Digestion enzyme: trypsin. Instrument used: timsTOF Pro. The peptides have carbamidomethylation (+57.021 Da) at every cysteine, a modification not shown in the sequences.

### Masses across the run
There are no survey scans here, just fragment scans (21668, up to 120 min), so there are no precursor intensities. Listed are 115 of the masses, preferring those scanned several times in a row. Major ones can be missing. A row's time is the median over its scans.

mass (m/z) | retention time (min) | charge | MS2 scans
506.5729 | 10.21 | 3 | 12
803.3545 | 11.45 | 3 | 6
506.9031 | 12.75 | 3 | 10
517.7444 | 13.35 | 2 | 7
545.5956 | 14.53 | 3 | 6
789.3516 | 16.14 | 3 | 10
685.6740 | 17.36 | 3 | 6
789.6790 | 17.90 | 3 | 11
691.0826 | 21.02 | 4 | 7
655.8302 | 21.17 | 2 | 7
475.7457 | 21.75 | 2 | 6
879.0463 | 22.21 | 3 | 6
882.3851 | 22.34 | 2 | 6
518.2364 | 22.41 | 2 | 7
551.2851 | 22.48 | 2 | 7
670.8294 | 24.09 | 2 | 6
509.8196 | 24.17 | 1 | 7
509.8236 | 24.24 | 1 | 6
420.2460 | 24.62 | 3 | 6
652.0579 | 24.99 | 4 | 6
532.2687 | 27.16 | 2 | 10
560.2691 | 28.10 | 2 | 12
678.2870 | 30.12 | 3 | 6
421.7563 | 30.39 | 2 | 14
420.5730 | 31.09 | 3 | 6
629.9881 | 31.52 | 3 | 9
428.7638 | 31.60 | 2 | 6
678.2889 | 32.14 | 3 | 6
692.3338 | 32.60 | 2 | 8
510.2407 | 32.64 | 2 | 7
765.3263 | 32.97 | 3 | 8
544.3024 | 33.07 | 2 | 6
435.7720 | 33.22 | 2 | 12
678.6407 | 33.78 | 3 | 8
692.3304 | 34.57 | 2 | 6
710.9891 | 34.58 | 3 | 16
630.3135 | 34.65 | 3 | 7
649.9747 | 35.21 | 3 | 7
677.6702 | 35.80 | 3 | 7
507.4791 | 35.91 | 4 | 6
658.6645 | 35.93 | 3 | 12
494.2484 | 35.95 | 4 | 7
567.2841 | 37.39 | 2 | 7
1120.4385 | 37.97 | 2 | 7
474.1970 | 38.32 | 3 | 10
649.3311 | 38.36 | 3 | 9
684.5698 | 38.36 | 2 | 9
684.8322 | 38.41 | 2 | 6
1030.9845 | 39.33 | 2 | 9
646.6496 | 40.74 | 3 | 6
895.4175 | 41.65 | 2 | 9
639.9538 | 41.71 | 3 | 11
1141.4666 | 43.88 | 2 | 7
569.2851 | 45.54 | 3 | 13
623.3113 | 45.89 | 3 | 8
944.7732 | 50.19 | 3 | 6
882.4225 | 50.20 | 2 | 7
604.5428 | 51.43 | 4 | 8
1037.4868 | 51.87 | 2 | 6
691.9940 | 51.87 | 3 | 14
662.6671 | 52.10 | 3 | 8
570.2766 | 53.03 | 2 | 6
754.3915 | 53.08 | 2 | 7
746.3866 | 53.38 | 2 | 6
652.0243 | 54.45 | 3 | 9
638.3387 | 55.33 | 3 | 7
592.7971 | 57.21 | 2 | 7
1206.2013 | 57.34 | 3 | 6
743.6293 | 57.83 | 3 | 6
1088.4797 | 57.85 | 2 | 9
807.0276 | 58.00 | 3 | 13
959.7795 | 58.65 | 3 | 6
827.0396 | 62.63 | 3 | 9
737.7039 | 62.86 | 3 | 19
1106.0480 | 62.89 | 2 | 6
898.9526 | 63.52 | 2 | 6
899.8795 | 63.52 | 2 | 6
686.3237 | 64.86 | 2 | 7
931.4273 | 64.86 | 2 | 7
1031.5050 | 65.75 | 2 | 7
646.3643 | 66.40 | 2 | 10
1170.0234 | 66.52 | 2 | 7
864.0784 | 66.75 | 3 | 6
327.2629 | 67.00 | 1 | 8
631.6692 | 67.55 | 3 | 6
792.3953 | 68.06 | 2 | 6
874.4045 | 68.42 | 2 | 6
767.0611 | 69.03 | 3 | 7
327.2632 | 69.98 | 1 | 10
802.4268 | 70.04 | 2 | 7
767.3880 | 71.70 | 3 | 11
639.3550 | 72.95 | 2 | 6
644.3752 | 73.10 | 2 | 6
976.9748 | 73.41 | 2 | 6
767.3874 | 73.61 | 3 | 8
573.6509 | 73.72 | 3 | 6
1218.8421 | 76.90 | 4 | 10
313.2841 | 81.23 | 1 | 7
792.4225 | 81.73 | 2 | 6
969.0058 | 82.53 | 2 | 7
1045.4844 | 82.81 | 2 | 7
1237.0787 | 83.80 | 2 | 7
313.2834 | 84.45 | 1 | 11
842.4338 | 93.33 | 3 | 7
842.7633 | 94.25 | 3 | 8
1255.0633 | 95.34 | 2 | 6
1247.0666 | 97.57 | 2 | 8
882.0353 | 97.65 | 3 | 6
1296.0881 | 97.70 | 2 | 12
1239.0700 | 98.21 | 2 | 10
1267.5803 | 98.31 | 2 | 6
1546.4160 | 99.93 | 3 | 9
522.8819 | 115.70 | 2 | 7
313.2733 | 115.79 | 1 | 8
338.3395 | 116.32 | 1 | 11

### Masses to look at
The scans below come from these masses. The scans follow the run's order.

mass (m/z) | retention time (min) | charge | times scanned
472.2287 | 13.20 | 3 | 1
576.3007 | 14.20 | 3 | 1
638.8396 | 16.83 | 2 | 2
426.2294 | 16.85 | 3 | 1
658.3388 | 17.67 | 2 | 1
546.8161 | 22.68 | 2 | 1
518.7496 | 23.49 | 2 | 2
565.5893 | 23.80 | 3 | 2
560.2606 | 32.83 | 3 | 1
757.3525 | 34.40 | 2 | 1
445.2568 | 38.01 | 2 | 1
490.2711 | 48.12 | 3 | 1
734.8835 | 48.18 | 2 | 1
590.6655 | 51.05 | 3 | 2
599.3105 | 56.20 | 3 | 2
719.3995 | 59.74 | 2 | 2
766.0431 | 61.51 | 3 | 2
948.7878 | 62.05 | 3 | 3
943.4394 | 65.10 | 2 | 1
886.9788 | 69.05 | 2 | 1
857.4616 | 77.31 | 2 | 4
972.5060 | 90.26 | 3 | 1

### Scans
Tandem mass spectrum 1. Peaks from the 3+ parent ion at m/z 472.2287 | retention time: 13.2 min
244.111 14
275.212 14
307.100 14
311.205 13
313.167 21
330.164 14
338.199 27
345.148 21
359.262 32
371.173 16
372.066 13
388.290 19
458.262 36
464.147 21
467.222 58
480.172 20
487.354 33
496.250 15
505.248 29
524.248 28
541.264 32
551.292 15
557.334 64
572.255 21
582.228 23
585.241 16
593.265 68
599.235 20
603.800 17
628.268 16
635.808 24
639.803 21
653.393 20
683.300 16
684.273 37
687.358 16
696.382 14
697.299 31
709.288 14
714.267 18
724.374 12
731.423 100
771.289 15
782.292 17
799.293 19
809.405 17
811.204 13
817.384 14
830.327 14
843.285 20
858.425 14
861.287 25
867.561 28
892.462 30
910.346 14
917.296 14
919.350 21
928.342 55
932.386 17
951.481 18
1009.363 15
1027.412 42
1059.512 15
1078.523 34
What each peak is:
m/z 275.212: y2
m/z 388.290: y3
m/z 487.354: y4
m/z 731.423: y6
m/z 467.222: b4
m/z 524.248: b5
m/z 684.273: b6
m/z 799.293: b7
m/z 928.342: b8
m/z 1027.412: b9
m/z 1059.512: y9-H2O
m/z 910.346: b8-H2O
m/z 496.250: a5
m/z 330.164: int(SIE)
Proposed peptides:
1. HSIEGCDEVIKK (prob. 90%)

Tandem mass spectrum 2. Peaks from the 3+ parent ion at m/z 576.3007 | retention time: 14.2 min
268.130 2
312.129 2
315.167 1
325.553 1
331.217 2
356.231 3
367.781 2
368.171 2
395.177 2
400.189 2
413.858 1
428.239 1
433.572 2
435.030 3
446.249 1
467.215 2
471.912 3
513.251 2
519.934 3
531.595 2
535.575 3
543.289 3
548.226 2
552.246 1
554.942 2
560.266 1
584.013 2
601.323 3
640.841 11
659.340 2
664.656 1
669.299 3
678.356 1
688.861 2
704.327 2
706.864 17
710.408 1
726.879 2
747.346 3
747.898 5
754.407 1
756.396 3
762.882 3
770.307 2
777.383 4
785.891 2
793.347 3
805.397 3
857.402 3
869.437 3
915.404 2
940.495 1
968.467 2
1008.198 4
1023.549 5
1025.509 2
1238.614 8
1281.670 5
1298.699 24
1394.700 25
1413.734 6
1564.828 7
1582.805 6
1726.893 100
What each peak is:
m/z 331.217: y2
m/z 446.249: y3
m/z 601.323: y10++
m/z 1298.699: y11
m/z 706.864: y12++
m/z 756.396: y13++
m/z 315.167: b4
m/z 1023.549: b10
m/z 1281.670: b13
m/z 428.239: y3-H2O
m/z 640.841: y11-H2O++
m/z 1394.700: y12-H2O
m/z 747.898: y13-NH3++
m/z 1564.828: y14-H2O
m/z 1726.893: p
Proposed peptides:
1. GSAVNPVLREGNSDRR (prob. 90%)

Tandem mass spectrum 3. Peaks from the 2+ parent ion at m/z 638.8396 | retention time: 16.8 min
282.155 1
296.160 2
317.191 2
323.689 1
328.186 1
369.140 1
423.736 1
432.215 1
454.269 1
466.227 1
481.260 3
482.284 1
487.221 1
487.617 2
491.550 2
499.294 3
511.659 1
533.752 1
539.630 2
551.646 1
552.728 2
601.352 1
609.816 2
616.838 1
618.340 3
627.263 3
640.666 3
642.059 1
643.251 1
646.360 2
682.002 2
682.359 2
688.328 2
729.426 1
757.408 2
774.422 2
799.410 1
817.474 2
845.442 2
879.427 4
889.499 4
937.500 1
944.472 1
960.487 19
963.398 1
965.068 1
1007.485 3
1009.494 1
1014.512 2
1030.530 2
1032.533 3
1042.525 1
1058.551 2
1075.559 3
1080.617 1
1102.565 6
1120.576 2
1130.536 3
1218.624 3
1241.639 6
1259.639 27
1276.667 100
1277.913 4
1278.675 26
What each peak is:
m/z 317.191: y3
m/z 432.215: y4
m/z 879.427: y8
m/z 1007.485: y9
m/z 1120.576: y10
m/z 499.294: b4
m/z 646.360: b5
m/z 323.689: b5++
m/z 774.422: b6
m/z 845.442: b7
m/z 960.487: b8
m/z 1102.565: b10
m/z 757.408: b6-NH3
m/z 1014.512: b9-NH3
m/z 1276.667: p
Proposed peptides:
1. RIQTFQADAAR (prob. 99%)

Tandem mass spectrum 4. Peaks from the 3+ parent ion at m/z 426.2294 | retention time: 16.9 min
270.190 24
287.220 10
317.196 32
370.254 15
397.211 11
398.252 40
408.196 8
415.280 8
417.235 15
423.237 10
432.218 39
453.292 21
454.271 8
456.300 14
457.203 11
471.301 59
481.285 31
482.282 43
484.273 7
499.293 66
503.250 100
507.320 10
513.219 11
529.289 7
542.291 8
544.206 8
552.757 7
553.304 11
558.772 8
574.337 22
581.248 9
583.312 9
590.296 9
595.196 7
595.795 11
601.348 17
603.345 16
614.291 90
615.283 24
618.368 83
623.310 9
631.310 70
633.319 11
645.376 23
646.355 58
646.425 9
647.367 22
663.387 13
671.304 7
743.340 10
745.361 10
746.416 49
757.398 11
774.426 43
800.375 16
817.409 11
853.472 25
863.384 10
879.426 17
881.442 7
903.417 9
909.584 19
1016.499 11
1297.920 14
The same neutral mass as scan 3, at another charge and at about the same time. Recurring here: scan 3's b4, b5, b6, y3, y4 and y8.
What each peak is:
m/z 317.196: y3
m/z 432.218: y4
m/z 503.250: y5
m/z 631.310: y6
m/z 879.426: y8
m/z 270.190: b2
m/z 398.252: b3
m/z 499.293: b4
m/z 646.355: b5
m/z 774.426: b6
m/z 423.237: b7++
m/z 614.291: y6-NH3
m/z 481.285: b4-H2O
m/z 757.398: b6-NH3
m/z 370.254: a3
m/z 471.301: a4
m/z 618.368: a5
Proposed peptides:
1. RIQTFQADAAR (prob. 99%)

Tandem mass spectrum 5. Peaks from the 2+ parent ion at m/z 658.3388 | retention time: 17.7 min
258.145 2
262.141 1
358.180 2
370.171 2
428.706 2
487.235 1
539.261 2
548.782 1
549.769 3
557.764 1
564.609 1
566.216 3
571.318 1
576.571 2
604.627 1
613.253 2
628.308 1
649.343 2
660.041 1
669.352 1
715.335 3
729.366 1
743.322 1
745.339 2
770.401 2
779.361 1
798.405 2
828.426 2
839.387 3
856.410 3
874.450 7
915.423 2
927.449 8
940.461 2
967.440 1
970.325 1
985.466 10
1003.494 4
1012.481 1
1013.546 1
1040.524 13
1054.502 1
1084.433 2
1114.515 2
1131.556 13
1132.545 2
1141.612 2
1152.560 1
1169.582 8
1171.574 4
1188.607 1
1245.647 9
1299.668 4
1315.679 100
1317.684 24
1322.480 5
What each peak is:
m/z 874.450: y7
m/z 1003.494: y8
m/z 1131.556: y9
m/z 669.352: b6
m/z 798.405: b7
m/z 927.449: b8
m/z 1040.524: b9
m/z 1169.582: b10
m/z 258.145: y2-H2O
m/z 1114.515: y9-NH3
m/z 557.764: y9-NH3++
m/z 1152.560: b10-NH3
m/z 649.343: p-H2O++
m/z 1315.679: p
Proposed peptides:
1. ALQEAREEIEK (prob. 99%)

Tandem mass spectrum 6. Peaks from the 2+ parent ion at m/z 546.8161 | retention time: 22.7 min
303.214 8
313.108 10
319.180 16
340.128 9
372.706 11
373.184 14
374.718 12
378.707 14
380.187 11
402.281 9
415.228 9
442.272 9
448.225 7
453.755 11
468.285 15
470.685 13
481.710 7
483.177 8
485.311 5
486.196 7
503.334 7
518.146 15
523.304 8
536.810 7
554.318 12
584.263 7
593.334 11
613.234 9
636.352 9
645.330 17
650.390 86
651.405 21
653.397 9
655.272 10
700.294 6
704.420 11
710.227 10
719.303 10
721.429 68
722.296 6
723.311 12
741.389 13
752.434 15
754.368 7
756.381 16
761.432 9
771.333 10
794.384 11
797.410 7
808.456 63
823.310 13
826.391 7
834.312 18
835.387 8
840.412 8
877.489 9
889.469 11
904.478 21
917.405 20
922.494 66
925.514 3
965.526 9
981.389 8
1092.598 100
What each peak is:
m/z 303.214: y2
m/z 402.281: y3
m/z 503.334: y4
m/z 650.390: y5
m/z 721.429: y6
m/z 808.456: y7
m/z 922.494: y8
m/z 485.311: y4-H2O
m/z 704.420: y6-NH3
m/z 904.478: y8-H2O
Proposed peptides:
1. GLNSAFTVRK (prob. 99%)

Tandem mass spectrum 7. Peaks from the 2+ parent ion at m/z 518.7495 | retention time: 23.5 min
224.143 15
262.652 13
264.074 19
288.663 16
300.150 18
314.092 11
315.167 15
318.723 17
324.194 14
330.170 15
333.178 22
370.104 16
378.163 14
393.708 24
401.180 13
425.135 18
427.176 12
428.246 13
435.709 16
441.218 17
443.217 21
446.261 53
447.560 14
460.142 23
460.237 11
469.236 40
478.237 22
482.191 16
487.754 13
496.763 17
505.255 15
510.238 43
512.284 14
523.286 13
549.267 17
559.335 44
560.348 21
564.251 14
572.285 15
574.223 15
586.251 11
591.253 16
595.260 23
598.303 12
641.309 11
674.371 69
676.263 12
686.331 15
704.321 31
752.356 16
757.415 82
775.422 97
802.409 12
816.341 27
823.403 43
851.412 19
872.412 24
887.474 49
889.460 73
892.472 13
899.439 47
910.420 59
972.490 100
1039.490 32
What each peak is:
m/z 333.178: y3
m/z 446.261: y4
m/z 559.335: y5
m/z 674.371: y6
m/z 775.422: y7
m/z 889.460: y8
m/z 591.253: b5
m/z 704.321: b6
m/z 315.167: y3-H2O
m/z 428.246: y4-H2O
m/z 757.415: y7-H2O
m/z 460.142: b4-H2O
m/z 574.223: b5-NH3
m/z 686.331: b6-H2O
m/z 816.341: b7-NH3
m/z 510.238: p-NH3++
Proposed peptides:
1. M[+15.9949]NTDILEGK (prob. 99%)

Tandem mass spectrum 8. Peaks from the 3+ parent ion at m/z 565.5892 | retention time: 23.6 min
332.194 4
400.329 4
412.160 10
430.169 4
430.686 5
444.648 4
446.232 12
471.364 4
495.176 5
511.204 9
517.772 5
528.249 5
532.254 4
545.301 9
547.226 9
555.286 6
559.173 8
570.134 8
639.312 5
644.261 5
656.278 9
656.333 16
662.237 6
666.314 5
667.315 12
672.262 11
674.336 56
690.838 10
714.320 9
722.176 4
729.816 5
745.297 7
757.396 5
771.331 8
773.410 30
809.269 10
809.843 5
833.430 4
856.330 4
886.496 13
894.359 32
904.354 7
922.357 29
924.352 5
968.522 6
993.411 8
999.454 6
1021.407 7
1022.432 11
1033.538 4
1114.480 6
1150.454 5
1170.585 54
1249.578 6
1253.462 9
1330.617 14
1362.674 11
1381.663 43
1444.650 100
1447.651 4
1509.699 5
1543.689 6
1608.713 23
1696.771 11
What each peak is:
m/z 332.194: y3
m/z 446.232: y4
m/z 545.301: y5
m/z 674.336: y6
m/z 773.410: y7
m/z 886.496: y8
m/z 1033.538: y9
m/z 1170.585: y10
m/z 1330.617: y11
m/z 1444.650: y12
m/z 662.237: b5
m/z 809.269: b6
m/z 922.357: b7
m/z 1021.407: b8
m/z 511.204: b8++
m/z 1150.454: b9
m/z 656.333: y6-H2O
m/z 714.320: y12-NH3++
m/z 904.354: b7-H2O
m/z 894.359: a7
m/z 559.173: int(NCHM[+15.9949])
Proposed peptides:
1. SYNCHM[+15.9949]LVEVNQGK (prob. 99%)

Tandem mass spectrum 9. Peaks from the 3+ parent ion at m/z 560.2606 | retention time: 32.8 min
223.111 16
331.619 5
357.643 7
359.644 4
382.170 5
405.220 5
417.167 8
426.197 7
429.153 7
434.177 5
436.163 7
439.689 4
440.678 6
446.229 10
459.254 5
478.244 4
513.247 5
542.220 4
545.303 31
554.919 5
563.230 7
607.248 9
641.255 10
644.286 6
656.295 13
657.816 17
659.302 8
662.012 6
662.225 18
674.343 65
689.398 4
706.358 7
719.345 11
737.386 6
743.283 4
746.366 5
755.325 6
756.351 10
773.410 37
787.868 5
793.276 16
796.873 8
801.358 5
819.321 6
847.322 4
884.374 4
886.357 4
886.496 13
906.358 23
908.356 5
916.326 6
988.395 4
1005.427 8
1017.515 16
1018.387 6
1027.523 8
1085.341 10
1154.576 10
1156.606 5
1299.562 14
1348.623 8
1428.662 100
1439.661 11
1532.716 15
Compared with scan 8, the neutral mass is about 15.99 Da lighter. The peaks in common include that scan's b5, y4, y5, y6, y7 and y8. Moved by the same mass: that scan's b6 to 793.276, b7 to 906.358, b8 to 1005.427, y10 to 1154.576, y12 to 1428.662.
What each peak is:
m/z 446.229: y4
m/z 545.303: y5
m/z 674.343: y6
m/z 773.410: y7
m/z 886.496: y8
m/z 1017.515: y9
m/z 1154.576: y10
m/z 657.816: y11++
m/z 1428.662: y12
m/z 662.225: b5
m/z 331.619: b5++
m/z 793.276: b6
m/z 906.358: b7
m/z 1005.427: b8
m/z 787.868: y13-NH3++
m/z 988.395: b8-NH3
m/z 223.111: a2
m/z 542.220: int(CHML)
Proposed peptides:
1. SYNCHMLVEVNQGK (prob. 99%)

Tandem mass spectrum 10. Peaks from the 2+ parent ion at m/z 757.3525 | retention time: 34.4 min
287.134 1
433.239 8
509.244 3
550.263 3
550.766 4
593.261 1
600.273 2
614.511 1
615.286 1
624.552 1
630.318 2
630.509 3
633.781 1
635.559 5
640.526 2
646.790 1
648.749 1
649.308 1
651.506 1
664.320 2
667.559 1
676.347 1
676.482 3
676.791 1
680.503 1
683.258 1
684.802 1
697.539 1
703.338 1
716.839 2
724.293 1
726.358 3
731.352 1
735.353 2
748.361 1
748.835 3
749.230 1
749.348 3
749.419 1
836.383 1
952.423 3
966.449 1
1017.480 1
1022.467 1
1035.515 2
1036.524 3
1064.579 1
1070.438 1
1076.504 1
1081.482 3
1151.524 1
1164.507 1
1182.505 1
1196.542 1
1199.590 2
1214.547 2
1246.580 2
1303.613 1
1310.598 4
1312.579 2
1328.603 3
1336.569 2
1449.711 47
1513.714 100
What each peak is:
m/z 433.239: y4
m/z 649.308: y6
m/z 550.263: y9++
m/z 1214.547: y10
m/z 664.320: y11++
m/z 966.449: b7
m/z 1081.482: b8
m/z 1182.505: b9
m/z 1310.598: b10
m/z 1035.515: y9-CH4SO
m/z 1196.542: y10-H2O
m/z 1017.480: b8-CH4SO
m/z 1164.507: b9-H2O
m/z 1246.580: b10-CH4SO
m/z 646.790: b10-H2O++
m/z 1303.613: b11-CH4SO
m/z 748.361: p-H2O++
m/z 748.835: p-NH3++
m/z 1513.714: p
m/z 1036.524: y9-CH4SO M+1
Proposed peptides:
1. WIDM[+15.9949]RFTDTQGK (prob. 90%)

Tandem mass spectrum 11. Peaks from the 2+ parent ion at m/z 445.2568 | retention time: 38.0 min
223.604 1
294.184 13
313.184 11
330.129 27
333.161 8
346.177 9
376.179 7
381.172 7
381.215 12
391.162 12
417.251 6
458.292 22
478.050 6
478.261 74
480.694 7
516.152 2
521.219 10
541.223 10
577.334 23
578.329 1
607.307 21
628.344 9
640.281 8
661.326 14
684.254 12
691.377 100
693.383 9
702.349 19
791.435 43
What each peak is:
m/z 294.184: y2
m/z 381.215: y3
m/z 478.261: y4
m/z 577.334: y5
m/z 691.377: y6
m/z 313.184: b3
m/z 578.329: b6-H2O
Proposed peptides:
1. VVNVPSFK (prob. 99%)

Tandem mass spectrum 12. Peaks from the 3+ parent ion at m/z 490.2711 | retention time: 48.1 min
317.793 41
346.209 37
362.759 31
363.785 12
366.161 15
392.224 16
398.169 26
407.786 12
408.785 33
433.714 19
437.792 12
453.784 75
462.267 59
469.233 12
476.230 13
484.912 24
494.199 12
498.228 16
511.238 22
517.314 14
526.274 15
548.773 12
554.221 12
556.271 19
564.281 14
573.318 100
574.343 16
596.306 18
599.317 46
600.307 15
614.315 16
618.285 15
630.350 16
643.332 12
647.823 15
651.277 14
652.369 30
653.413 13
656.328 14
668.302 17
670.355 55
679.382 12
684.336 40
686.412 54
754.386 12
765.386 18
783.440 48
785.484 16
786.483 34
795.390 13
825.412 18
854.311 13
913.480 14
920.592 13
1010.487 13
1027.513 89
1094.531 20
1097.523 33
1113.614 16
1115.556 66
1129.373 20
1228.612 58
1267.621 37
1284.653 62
What each peak is:
m/z 462.267: y4
m/z 599.317: y5
m/z 670.355: y6
m/z 783.440: y7
m/z 392.224: y7++
m/z 1027.513: y9
m/z 614.315: y11++
m/z 1284.653: y12
m/z 1094.531: b11
m/z 647.823: b13++
m/z 1010.487: y9-NH3
m/z 1097.523: y10-NH3
m/z 548.773: y10-H2O++
m/z 1267.621: y12-NH3
Proposed peptides:
1. ALGLSDELAHSSIR (prob. 90%)

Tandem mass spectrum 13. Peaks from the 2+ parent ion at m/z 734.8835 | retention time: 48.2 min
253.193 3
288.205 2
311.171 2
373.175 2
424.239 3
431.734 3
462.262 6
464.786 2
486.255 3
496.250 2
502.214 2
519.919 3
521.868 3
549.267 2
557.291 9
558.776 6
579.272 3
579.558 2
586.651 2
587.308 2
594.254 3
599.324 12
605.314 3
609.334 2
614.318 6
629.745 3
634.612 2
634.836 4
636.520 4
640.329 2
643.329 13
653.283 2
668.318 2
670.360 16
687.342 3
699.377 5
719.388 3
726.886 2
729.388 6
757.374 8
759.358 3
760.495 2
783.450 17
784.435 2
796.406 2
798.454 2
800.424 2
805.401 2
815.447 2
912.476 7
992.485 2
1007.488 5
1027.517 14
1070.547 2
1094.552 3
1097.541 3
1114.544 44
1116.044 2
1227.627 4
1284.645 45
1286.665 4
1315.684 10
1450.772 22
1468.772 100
Same neutral mass as scan 12, in a different charge state and at about the same time. Recurring here: scan 12's b11, y4, y5, y6, y7, y9, y11++ and y12.
What each peak is:
m/z 288.205: y2
m/z 462.262: y4
m/z 599.324: y5
m/z 670.360: y6
m/z 783.450: y7
m/z 912.476: y8
m/z 1027.517: y9
m/z 1114.544: y10
m/z 1227.627: y11
m/z 614.318: y11++
m/z 1284.645: y12
m/z 699.377: y13++
m/z 557.291: b6
m/z 1094.552: b11
m/z 1097.541: y10-NH3
m/z 549.267: y10-NH3++
m/z 605.314: y11-H2O++
m/z 668.318: b7-H2O
m/z 1468.772: p
Proposed peptides:
1. ALGLSDELAHSSIR (prob. 99%)

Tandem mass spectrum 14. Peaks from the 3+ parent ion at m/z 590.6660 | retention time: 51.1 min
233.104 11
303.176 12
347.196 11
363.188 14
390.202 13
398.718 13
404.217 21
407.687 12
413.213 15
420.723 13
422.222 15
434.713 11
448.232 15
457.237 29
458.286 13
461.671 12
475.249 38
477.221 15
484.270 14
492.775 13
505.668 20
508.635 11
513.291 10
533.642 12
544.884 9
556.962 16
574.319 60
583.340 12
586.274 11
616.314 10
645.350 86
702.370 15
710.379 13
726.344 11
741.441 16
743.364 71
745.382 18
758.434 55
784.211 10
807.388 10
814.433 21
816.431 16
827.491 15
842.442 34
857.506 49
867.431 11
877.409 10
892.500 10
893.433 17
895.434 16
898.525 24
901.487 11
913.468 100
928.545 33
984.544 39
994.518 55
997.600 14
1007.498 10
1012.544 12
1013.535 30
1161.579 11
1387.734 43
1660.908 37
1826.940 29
What each peak is:
m/z 347.196: y3
m/z 404.217: y4
m/z 475.249: y5
m/z 574.319: y6
m/z 645.350: y7
m/z 758.434: y8
m/z 857.506: y9
m/z 928.545: y10
m/z 743.364: b6
m/z 842.442: b7
m/z 913.468: b8
m/z 457.237: b8++
m/z 1012.544: b9
m/z 726.344: b6-NH3
m/z 363.188: b6-H2O++
m/z 413.213: b7-NH3++
m/z 448.232: b8-H2O++
m/z 994.518: b9-H2O
m/z 814.433: a7
m/z 984.544: a9
Proposed peptides:
1. EELRSQVAVLAVAGAEK (prob. 99%)

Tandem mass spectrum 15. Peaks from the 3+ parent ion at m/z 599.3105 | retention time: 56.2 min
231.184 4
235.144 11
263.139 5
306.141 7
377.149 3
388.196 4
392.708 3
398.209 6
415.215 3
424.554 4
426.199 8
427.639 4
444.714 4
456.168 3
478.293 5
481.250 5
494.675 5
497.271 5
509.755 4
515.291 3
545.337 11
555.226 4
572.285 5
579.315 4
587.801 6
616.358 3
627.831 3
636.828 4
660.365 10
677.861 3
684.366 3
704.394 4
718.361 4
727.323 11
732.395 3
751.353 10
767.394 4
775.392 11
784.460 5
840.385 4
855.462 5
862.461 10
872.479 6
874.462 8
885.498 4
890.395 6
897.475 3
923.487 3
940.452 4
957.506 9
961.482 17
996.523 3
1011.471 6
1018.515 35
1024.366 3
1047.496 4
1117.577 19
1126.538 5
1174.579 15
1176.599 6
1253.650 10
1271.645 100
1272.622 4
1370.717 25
What each peak is:
m/z 545.337: y4
m/z 660.365: y5
m/z 775.392: y6
m/z 388.196: y6++
m/z 874.462: y7
m/z 961.482: y8
m/z 481.250: y8++
m/z 1018.515: y9
m/z 509.755: y9++
m/z 1117.577: y10
m/z 1174.579: y11
m/z 587.801: y11++
m/z 1271.645: y12
m/z 1370.717: y13
m/z 767.394: y14++
m/z 263.139: b2
m/z 426.199: b3
m/z 1253.650: y12-H2O
m/z 627.831: y12-NH3++
m/z 235.144: a2
m/z 398.209: a3
m/z 497.271: int(PGVGSV)
Proposed peptides:
1. YVYVPGVGSVDDIREK (prob. 99%)

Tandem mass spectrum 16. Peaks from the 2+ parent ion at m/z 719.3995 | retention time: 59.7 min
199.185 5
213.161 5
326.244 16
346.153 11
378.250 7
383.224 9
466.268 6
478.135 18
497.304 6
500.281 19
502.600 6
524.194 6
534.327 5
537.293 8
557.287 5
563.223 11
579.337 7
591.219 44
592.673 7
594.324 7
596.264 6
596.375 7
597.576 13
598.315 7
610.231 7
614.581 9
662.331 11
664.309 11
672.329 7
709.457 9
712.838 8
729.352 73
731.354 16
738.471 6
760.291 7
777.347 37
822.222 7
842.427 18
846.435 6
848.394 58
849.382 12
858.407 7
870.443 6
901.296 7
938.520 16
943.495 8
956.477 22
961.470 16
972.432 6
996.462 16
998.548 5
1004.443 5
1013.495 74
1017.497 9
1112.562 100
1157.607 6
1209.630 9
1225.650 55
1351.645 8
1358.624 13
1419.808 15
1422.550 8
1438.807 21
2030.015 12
What each peak is:
m/z 500.281: y4
m/z 672.329: y6
m/z 729.352: y7
m/z 842.427: y8
m/z 956.477: y9
m/z 1013.495: y10
m/z 1112.562: y11
m/z 1225.650: y12
m/z 213.161: b2
m/z 326.244: b3
m/z 596.375: b6
m/z 709.457: b7
m/z 938.520: b10
m/z 996.462: y10-NH3
Proposed peptides:
1. VILVGNLGGDPEVR (prob. 99%)

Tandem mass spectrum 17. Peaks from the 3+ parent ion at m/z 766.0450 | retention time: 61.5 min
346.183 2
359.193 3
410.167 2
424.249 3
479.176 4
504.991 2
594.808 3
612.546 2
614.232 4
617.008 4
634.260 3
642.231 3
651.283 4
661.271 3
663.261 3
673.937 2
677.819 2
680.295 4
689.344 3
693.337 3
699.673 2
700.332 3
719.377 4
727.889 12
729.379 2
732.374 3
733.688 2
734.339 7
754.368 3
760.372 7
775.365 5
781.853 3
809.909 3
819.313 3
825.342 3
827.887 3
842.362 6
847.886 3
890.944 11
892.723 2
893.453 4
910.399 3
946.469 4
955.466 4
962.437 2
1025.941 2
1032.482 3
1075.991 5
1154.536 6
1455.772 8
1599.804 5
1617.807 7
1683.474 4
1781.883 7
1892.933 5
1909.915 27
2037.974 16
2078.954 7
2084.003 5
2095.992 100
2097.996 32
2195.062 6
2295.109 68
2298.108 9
What each peak is:
m/z 727.889: y13++
m/z 1617.807: y14
m/z 890.944: y15++
m/z 1909.915: y16
m/z 955.466: y16++
m/z 2095.992: y18
m/z 2195.062: y19
m/z 842.362: b7
m/z 719.377: y13-NH3++
m/z 1599.804: y14-H2O
m/z 1892.933: y16-NH3
m/z 946.469: y16-H2O++
m/z 2078.954: y18-NH3
m/z 661.271: b6-H2O
m/z 760.372: p-NH3+++
m/z 479.176: int(GEEY)
Proposed peptides:
1. TVGEEYYPLGHTQFNSVINK (prob. 90%)

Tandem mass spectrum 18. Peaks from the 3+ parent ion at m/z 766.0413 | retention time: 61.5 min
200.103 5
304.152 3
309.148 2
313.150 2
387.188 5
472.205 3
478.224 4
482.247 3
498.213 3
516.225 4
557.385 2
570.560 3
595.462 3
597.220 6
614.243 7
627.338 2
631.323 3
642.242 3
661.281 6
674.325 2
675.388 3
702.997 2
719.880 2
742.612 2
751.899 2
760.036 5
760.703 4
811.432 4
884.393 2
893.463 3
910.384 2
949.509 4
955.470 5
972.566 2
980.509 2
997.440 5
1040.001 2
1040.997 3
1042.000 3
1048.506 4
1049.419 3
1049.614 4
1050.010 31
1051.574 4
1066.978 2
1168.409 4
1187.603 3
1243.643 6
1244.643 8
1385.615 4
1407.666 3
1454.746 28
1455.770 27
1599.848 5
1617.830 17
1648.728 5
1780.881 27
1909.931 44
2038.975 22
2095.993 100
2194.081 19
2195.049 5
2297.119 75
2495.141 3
Same precursor as scan 17 and at about the same time. Shared peaks include scan 17's y14, y16, y16++, y18 and y19.
What each peak is:
m/z 949.509: y8
m/z 1187.603: y10
m/z 1244.643: y11
m/z 1454.746: y13
m/z 1617.830: y14
m/z 1780.881: y15
m/z 1909.931: y16
m/z 955.470: y16++
m/z 2038.975: y17
m/z 2095.993: y18
m/z 1048.506: y18++
m/z 2195.049: y19
m/z 387.188: b4
m/z 516.225: b5
m/z 674.325: b12++
m/z 1599.848: y14-H2O
m/z 1040.001: y18-NH3++
m/z 498.213: b5-H2O
m/z 661.281: b6-H2O
m/z 1066.978: b19-NH3++
m/z 760.036: p-H2O+++
Proposed peptides:
1. TVGEEYYPLGHTQFNSVINK (prob. 99%)

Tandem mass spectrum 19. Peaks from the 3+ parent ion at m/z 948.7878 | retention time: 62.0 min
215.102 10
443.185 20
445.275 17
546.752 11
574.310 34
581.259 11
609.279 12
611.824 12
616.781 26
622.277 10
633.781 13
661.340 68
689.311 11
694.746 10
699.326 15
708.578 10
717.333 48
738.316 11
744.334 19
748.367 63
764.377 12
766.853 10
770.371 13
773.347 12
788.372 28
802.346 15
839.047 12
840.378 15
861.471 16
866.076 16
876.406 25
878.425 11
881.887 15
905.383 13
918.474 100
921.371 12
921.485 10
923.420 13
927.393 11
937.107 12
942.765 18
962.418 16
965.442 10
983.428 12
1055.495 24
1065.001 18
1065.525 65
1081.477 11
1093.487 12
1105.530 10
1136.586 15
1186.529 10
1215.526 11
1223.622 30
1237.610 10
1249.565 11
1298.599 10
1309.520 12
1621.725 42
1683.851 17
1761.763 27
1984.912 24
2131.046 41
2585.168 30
What each peak is:
m/z 445.275: y4
m/z 574.310: y5
m/z 661.340: y6
m/z 861.471: y8
m/z 918.474: y9
m/z 1136.586: y11
m/z 1223.622: y12
m/z 1683.851: y18
m/z 215.102: b2
m/z 717.333: b8
m/z 788.372: b9
m/z 1621.725: b19
m/z 2585.168: b29
m/z 1055.495: y23-H2O++
m/z 1105.530: y24-NH3++
m/z 699.326: b8-H2O
m/z 770.371: b9-H2O
m/z 1761.763: b21-H2O
Proposed peptides:
1. DVTGTGSVASSQASASSGASAFGLSSENAIK (prob. 90%)

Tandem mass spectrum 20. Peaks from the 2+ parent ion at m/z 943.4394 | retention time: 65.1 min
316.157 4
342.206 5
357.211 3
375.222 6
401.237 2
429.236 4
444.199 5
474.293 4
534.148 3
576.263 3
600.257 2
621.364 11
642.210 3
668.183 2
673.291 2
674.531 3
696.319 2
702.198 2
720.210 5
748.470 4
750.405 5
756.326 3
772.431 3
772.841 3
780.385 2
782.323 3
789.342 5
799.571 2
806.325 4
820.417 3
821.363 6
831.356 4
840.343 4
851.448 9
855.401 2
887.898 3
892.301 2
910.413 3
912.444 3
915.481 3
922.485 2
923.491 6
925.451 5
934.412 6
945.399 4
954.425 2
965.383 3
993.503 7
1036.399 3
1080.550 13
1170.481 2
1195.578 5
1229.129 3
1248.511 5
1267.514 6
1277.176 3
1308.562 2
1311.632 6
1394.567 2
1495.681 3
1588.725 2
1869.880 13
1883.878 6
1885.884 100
What each peak is:
m/z 375.222: y3
m/z 474.293: y4
m/z 621.364: y5
m/z 750.405: y6
m/z 851.448: y7
m/z 922.485: y8
m/z 1080.550: y10
m/z 1195.578: y11
m/z 772.841: y14++
m/z 342.206: b3
m/z 429.236: b4
m/z 576.263: b5
m/z 806.325: b7
m/z 357.211: y3-H2O
m/z 821.363: y15-H2O++
m/z 673.291: b6-H2O
m/z 1394.567: b13-H2O
m/z 401.237: a4
Proposed peptides:
1. LLDSM[+15.9949]DDSAATEFVIDK (prob. 99%)

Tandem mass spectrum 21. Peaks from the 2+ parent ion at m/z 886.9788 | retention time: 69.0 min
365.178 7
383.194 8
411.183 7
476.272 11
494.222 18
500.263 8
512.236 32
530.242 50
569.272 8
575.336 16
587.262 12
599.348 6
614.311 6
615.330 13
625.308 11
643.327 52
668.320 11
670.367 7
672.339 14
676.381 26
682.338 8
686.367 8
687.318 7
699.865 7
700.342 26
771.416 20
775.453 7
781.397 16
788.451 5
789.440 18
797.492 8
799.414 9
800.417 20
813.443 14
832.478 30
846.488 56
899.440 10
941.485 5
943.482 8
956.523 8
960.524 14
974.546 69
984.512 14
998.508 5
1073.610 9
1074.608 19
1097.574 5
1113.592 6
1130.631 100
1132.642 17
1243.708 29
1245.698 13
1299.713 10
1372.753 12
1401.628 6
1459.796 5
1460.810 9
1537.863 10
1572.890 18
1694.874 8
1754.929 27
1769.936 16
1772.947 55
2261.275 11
What each peak is:
m/z 476.272: y4
m/z 575.336: y5
m/z 676.381: y6
m/z 846.488: y8
m/z 974.546: y9
m/z 1073.610: y10
m/z 1130.631: y11
m/z 1243.708: y12
m/z 1372.753: y13
m/z 1459.796: y14
m/z 1572.890: y15
m/z 530.242: b5
m/z 643.327: b6
m/z 700.342: b7
m/z 799.414: b8
m/z 1097.574: b11
m/z 956.523: y9-H2O
m/z 1113.592: y11-NH3
m/z 813.443: y16-H2O++
m/z 383.194: b4-H2O
m/z 512.236: b5-H2O
m/z 625.308: b6-H2O
m/z 682.338: b7-H2O
m/z 781.397: b8-H2O
m/z 615.330: a6
m/z 771.416: a8
m/z 1772.947: p
m/z 1460.810: y14 M+1
Proposed peptides:
1. EALSEIGVQGITVTEVK (prob. 85%)
2. EALSEIGIQGVTVTEVK (prob. 5%)

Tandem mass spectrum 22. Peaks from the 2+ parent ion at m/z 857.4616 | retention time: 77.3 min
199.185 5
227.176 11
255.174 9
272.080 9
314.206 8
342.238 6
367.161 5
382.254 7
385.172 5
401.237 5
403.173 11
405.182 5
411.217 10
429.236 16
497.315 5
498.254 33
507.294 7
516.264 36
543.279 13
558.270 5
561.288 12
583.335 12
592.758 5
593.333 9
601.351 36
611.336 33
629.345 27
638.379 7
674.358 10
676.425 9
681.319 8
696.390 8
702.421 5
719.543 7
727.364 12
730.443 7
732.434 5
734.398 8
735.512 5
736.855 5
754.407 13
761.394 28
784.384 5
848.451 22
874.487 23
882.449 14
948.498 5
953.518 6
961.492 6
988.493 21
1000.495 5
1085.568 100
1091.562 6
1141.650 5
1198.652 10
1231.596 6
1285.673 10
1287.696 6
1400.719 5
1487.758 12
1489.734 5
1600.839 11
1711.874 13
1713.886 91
What each peak is:
m/z 561.288: y5
m/z 761.394: y7
m/z 874.487: y8
m/z 1085.568: y10
m/z 1198.652: y11
m/z 1400.719: y13
m/z 1487.758: y14
m/z 1600.839: y15
m/z 227.176: b2
m/z 314.206: b3
m/z 429.236: b4
m/z 516.264: b5
m/z 629.345: b6
m/z 953.518: b9
m/z 543.279: y5-H2O
m/z 411.217: b4-H2O
m/z 498.254: b5-H2O
m/z 611.336: b6-H2O
m/z 401.237: a4
m/z 601.351: a6
m/z 848.451: p-H2O++
Proposed peptides:
1. LLSDSLPNISLVEEGK (prob. 99%)

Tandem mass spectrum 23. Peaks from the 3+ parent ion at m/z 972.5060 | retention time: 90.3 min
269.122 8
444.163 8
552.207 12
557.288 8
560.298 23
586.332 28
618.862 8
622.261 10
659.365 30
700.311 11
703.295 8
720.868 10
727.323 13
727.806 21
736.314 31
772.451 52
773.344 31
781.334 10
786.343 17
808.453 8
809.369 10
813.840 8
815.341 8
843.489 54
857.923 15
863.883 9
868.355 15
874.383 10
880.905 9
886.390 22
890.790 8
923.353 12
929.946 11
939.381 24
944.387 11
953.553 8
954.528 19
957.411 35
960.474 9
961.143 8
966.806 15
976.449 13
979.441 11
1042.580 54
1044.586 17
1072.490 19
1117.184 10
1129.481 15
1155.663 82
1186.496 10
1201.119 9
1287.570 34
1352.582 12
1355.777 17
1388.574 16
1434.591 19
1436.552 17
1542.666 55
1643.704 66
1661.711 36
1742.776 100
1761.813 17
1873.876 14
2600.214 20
What each peak is:
m/z 560.298: y5
m/z 659.365: y6
m/z 772.451: y7
m/z 843.489: y8
m/z 1042.580: y10
m/z 1155.663: y11
m/z 1355.777: y13
m/z 1201.119: y25++
m/z 700.311: b7
m/z 815.341: b8
m/z 886.390: b9
m/z 957.411: b10
m/z 1129.481: b12
m/z 1186.496: b13
m/z 1287.570: b14
m/z 1388.574: b15
m/z 1661.711: b18
m/z 1873.876: b20
m/z 953.553: y9-H2O
m/z 954.528: y9-NH3
m/z 618.862: y12-H2O++
m/z 868.355: b9-H2O
m/z 1542.666: b17-H2O
m/z 1643.704: b18-H2O
m/z 1742.776: b19-H2O
m/z 966.806: p-NH3+++
Proposed peptides:
1. EVASQANDAAGDGTTTATVLAQAIVNEGLK (prob. 90%)

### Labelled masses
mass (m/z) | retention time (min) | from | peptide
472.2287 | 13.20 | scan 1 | HSIEGCDEVIKK
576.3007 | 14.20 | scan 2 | GSAVNPVLREGNSDRR
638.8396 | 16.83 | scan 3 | RIQTFQADAAR
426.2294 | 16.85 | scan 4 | RIQTFQADAAR
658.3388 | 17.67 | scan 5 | ALQEAREEIEK
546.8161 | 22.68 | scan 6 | GLNSAFTVRK
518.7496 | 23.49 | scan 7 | M[+15.9949]NTDILEGK
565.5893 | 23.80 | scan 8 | SYNCHM[+15.9949]LVEVNQGK
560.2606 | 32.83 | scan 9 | SYNCHMLVEVNQGK
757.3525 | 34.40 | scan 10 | WIDM[+15.9949]RFTDTQGK
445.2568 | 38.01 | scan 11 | VVNVPSFK
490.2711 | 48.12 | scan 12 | ALGLSDELAHSSIR
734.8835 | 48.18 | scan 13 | ALGLSDELAHSSIR
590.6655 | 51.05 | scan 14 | EELRSQVAVLAVAGAEK
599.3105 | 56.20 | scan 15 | YVYVPGVGSVDDIREK
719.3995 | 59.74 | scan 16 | VILVGNLGGDPEVR
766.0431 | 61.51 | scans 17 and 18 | TVGEEYYPLGHTQFNSVINK
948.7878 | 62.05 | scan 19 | DVTGTGSVASSQASASSGASAFGLSSENAIK
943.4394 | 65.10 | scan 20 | LLDSM[+15.9949]DDSAATEFVIDK
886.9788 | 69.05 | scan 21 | EALSEIGVQGITVTEVK
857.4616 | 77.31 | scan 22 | LLSDSLPNISLVEEGK
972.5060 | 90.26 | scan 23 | EVASQANDAAGDGTTTATVLAQAIVNEGLK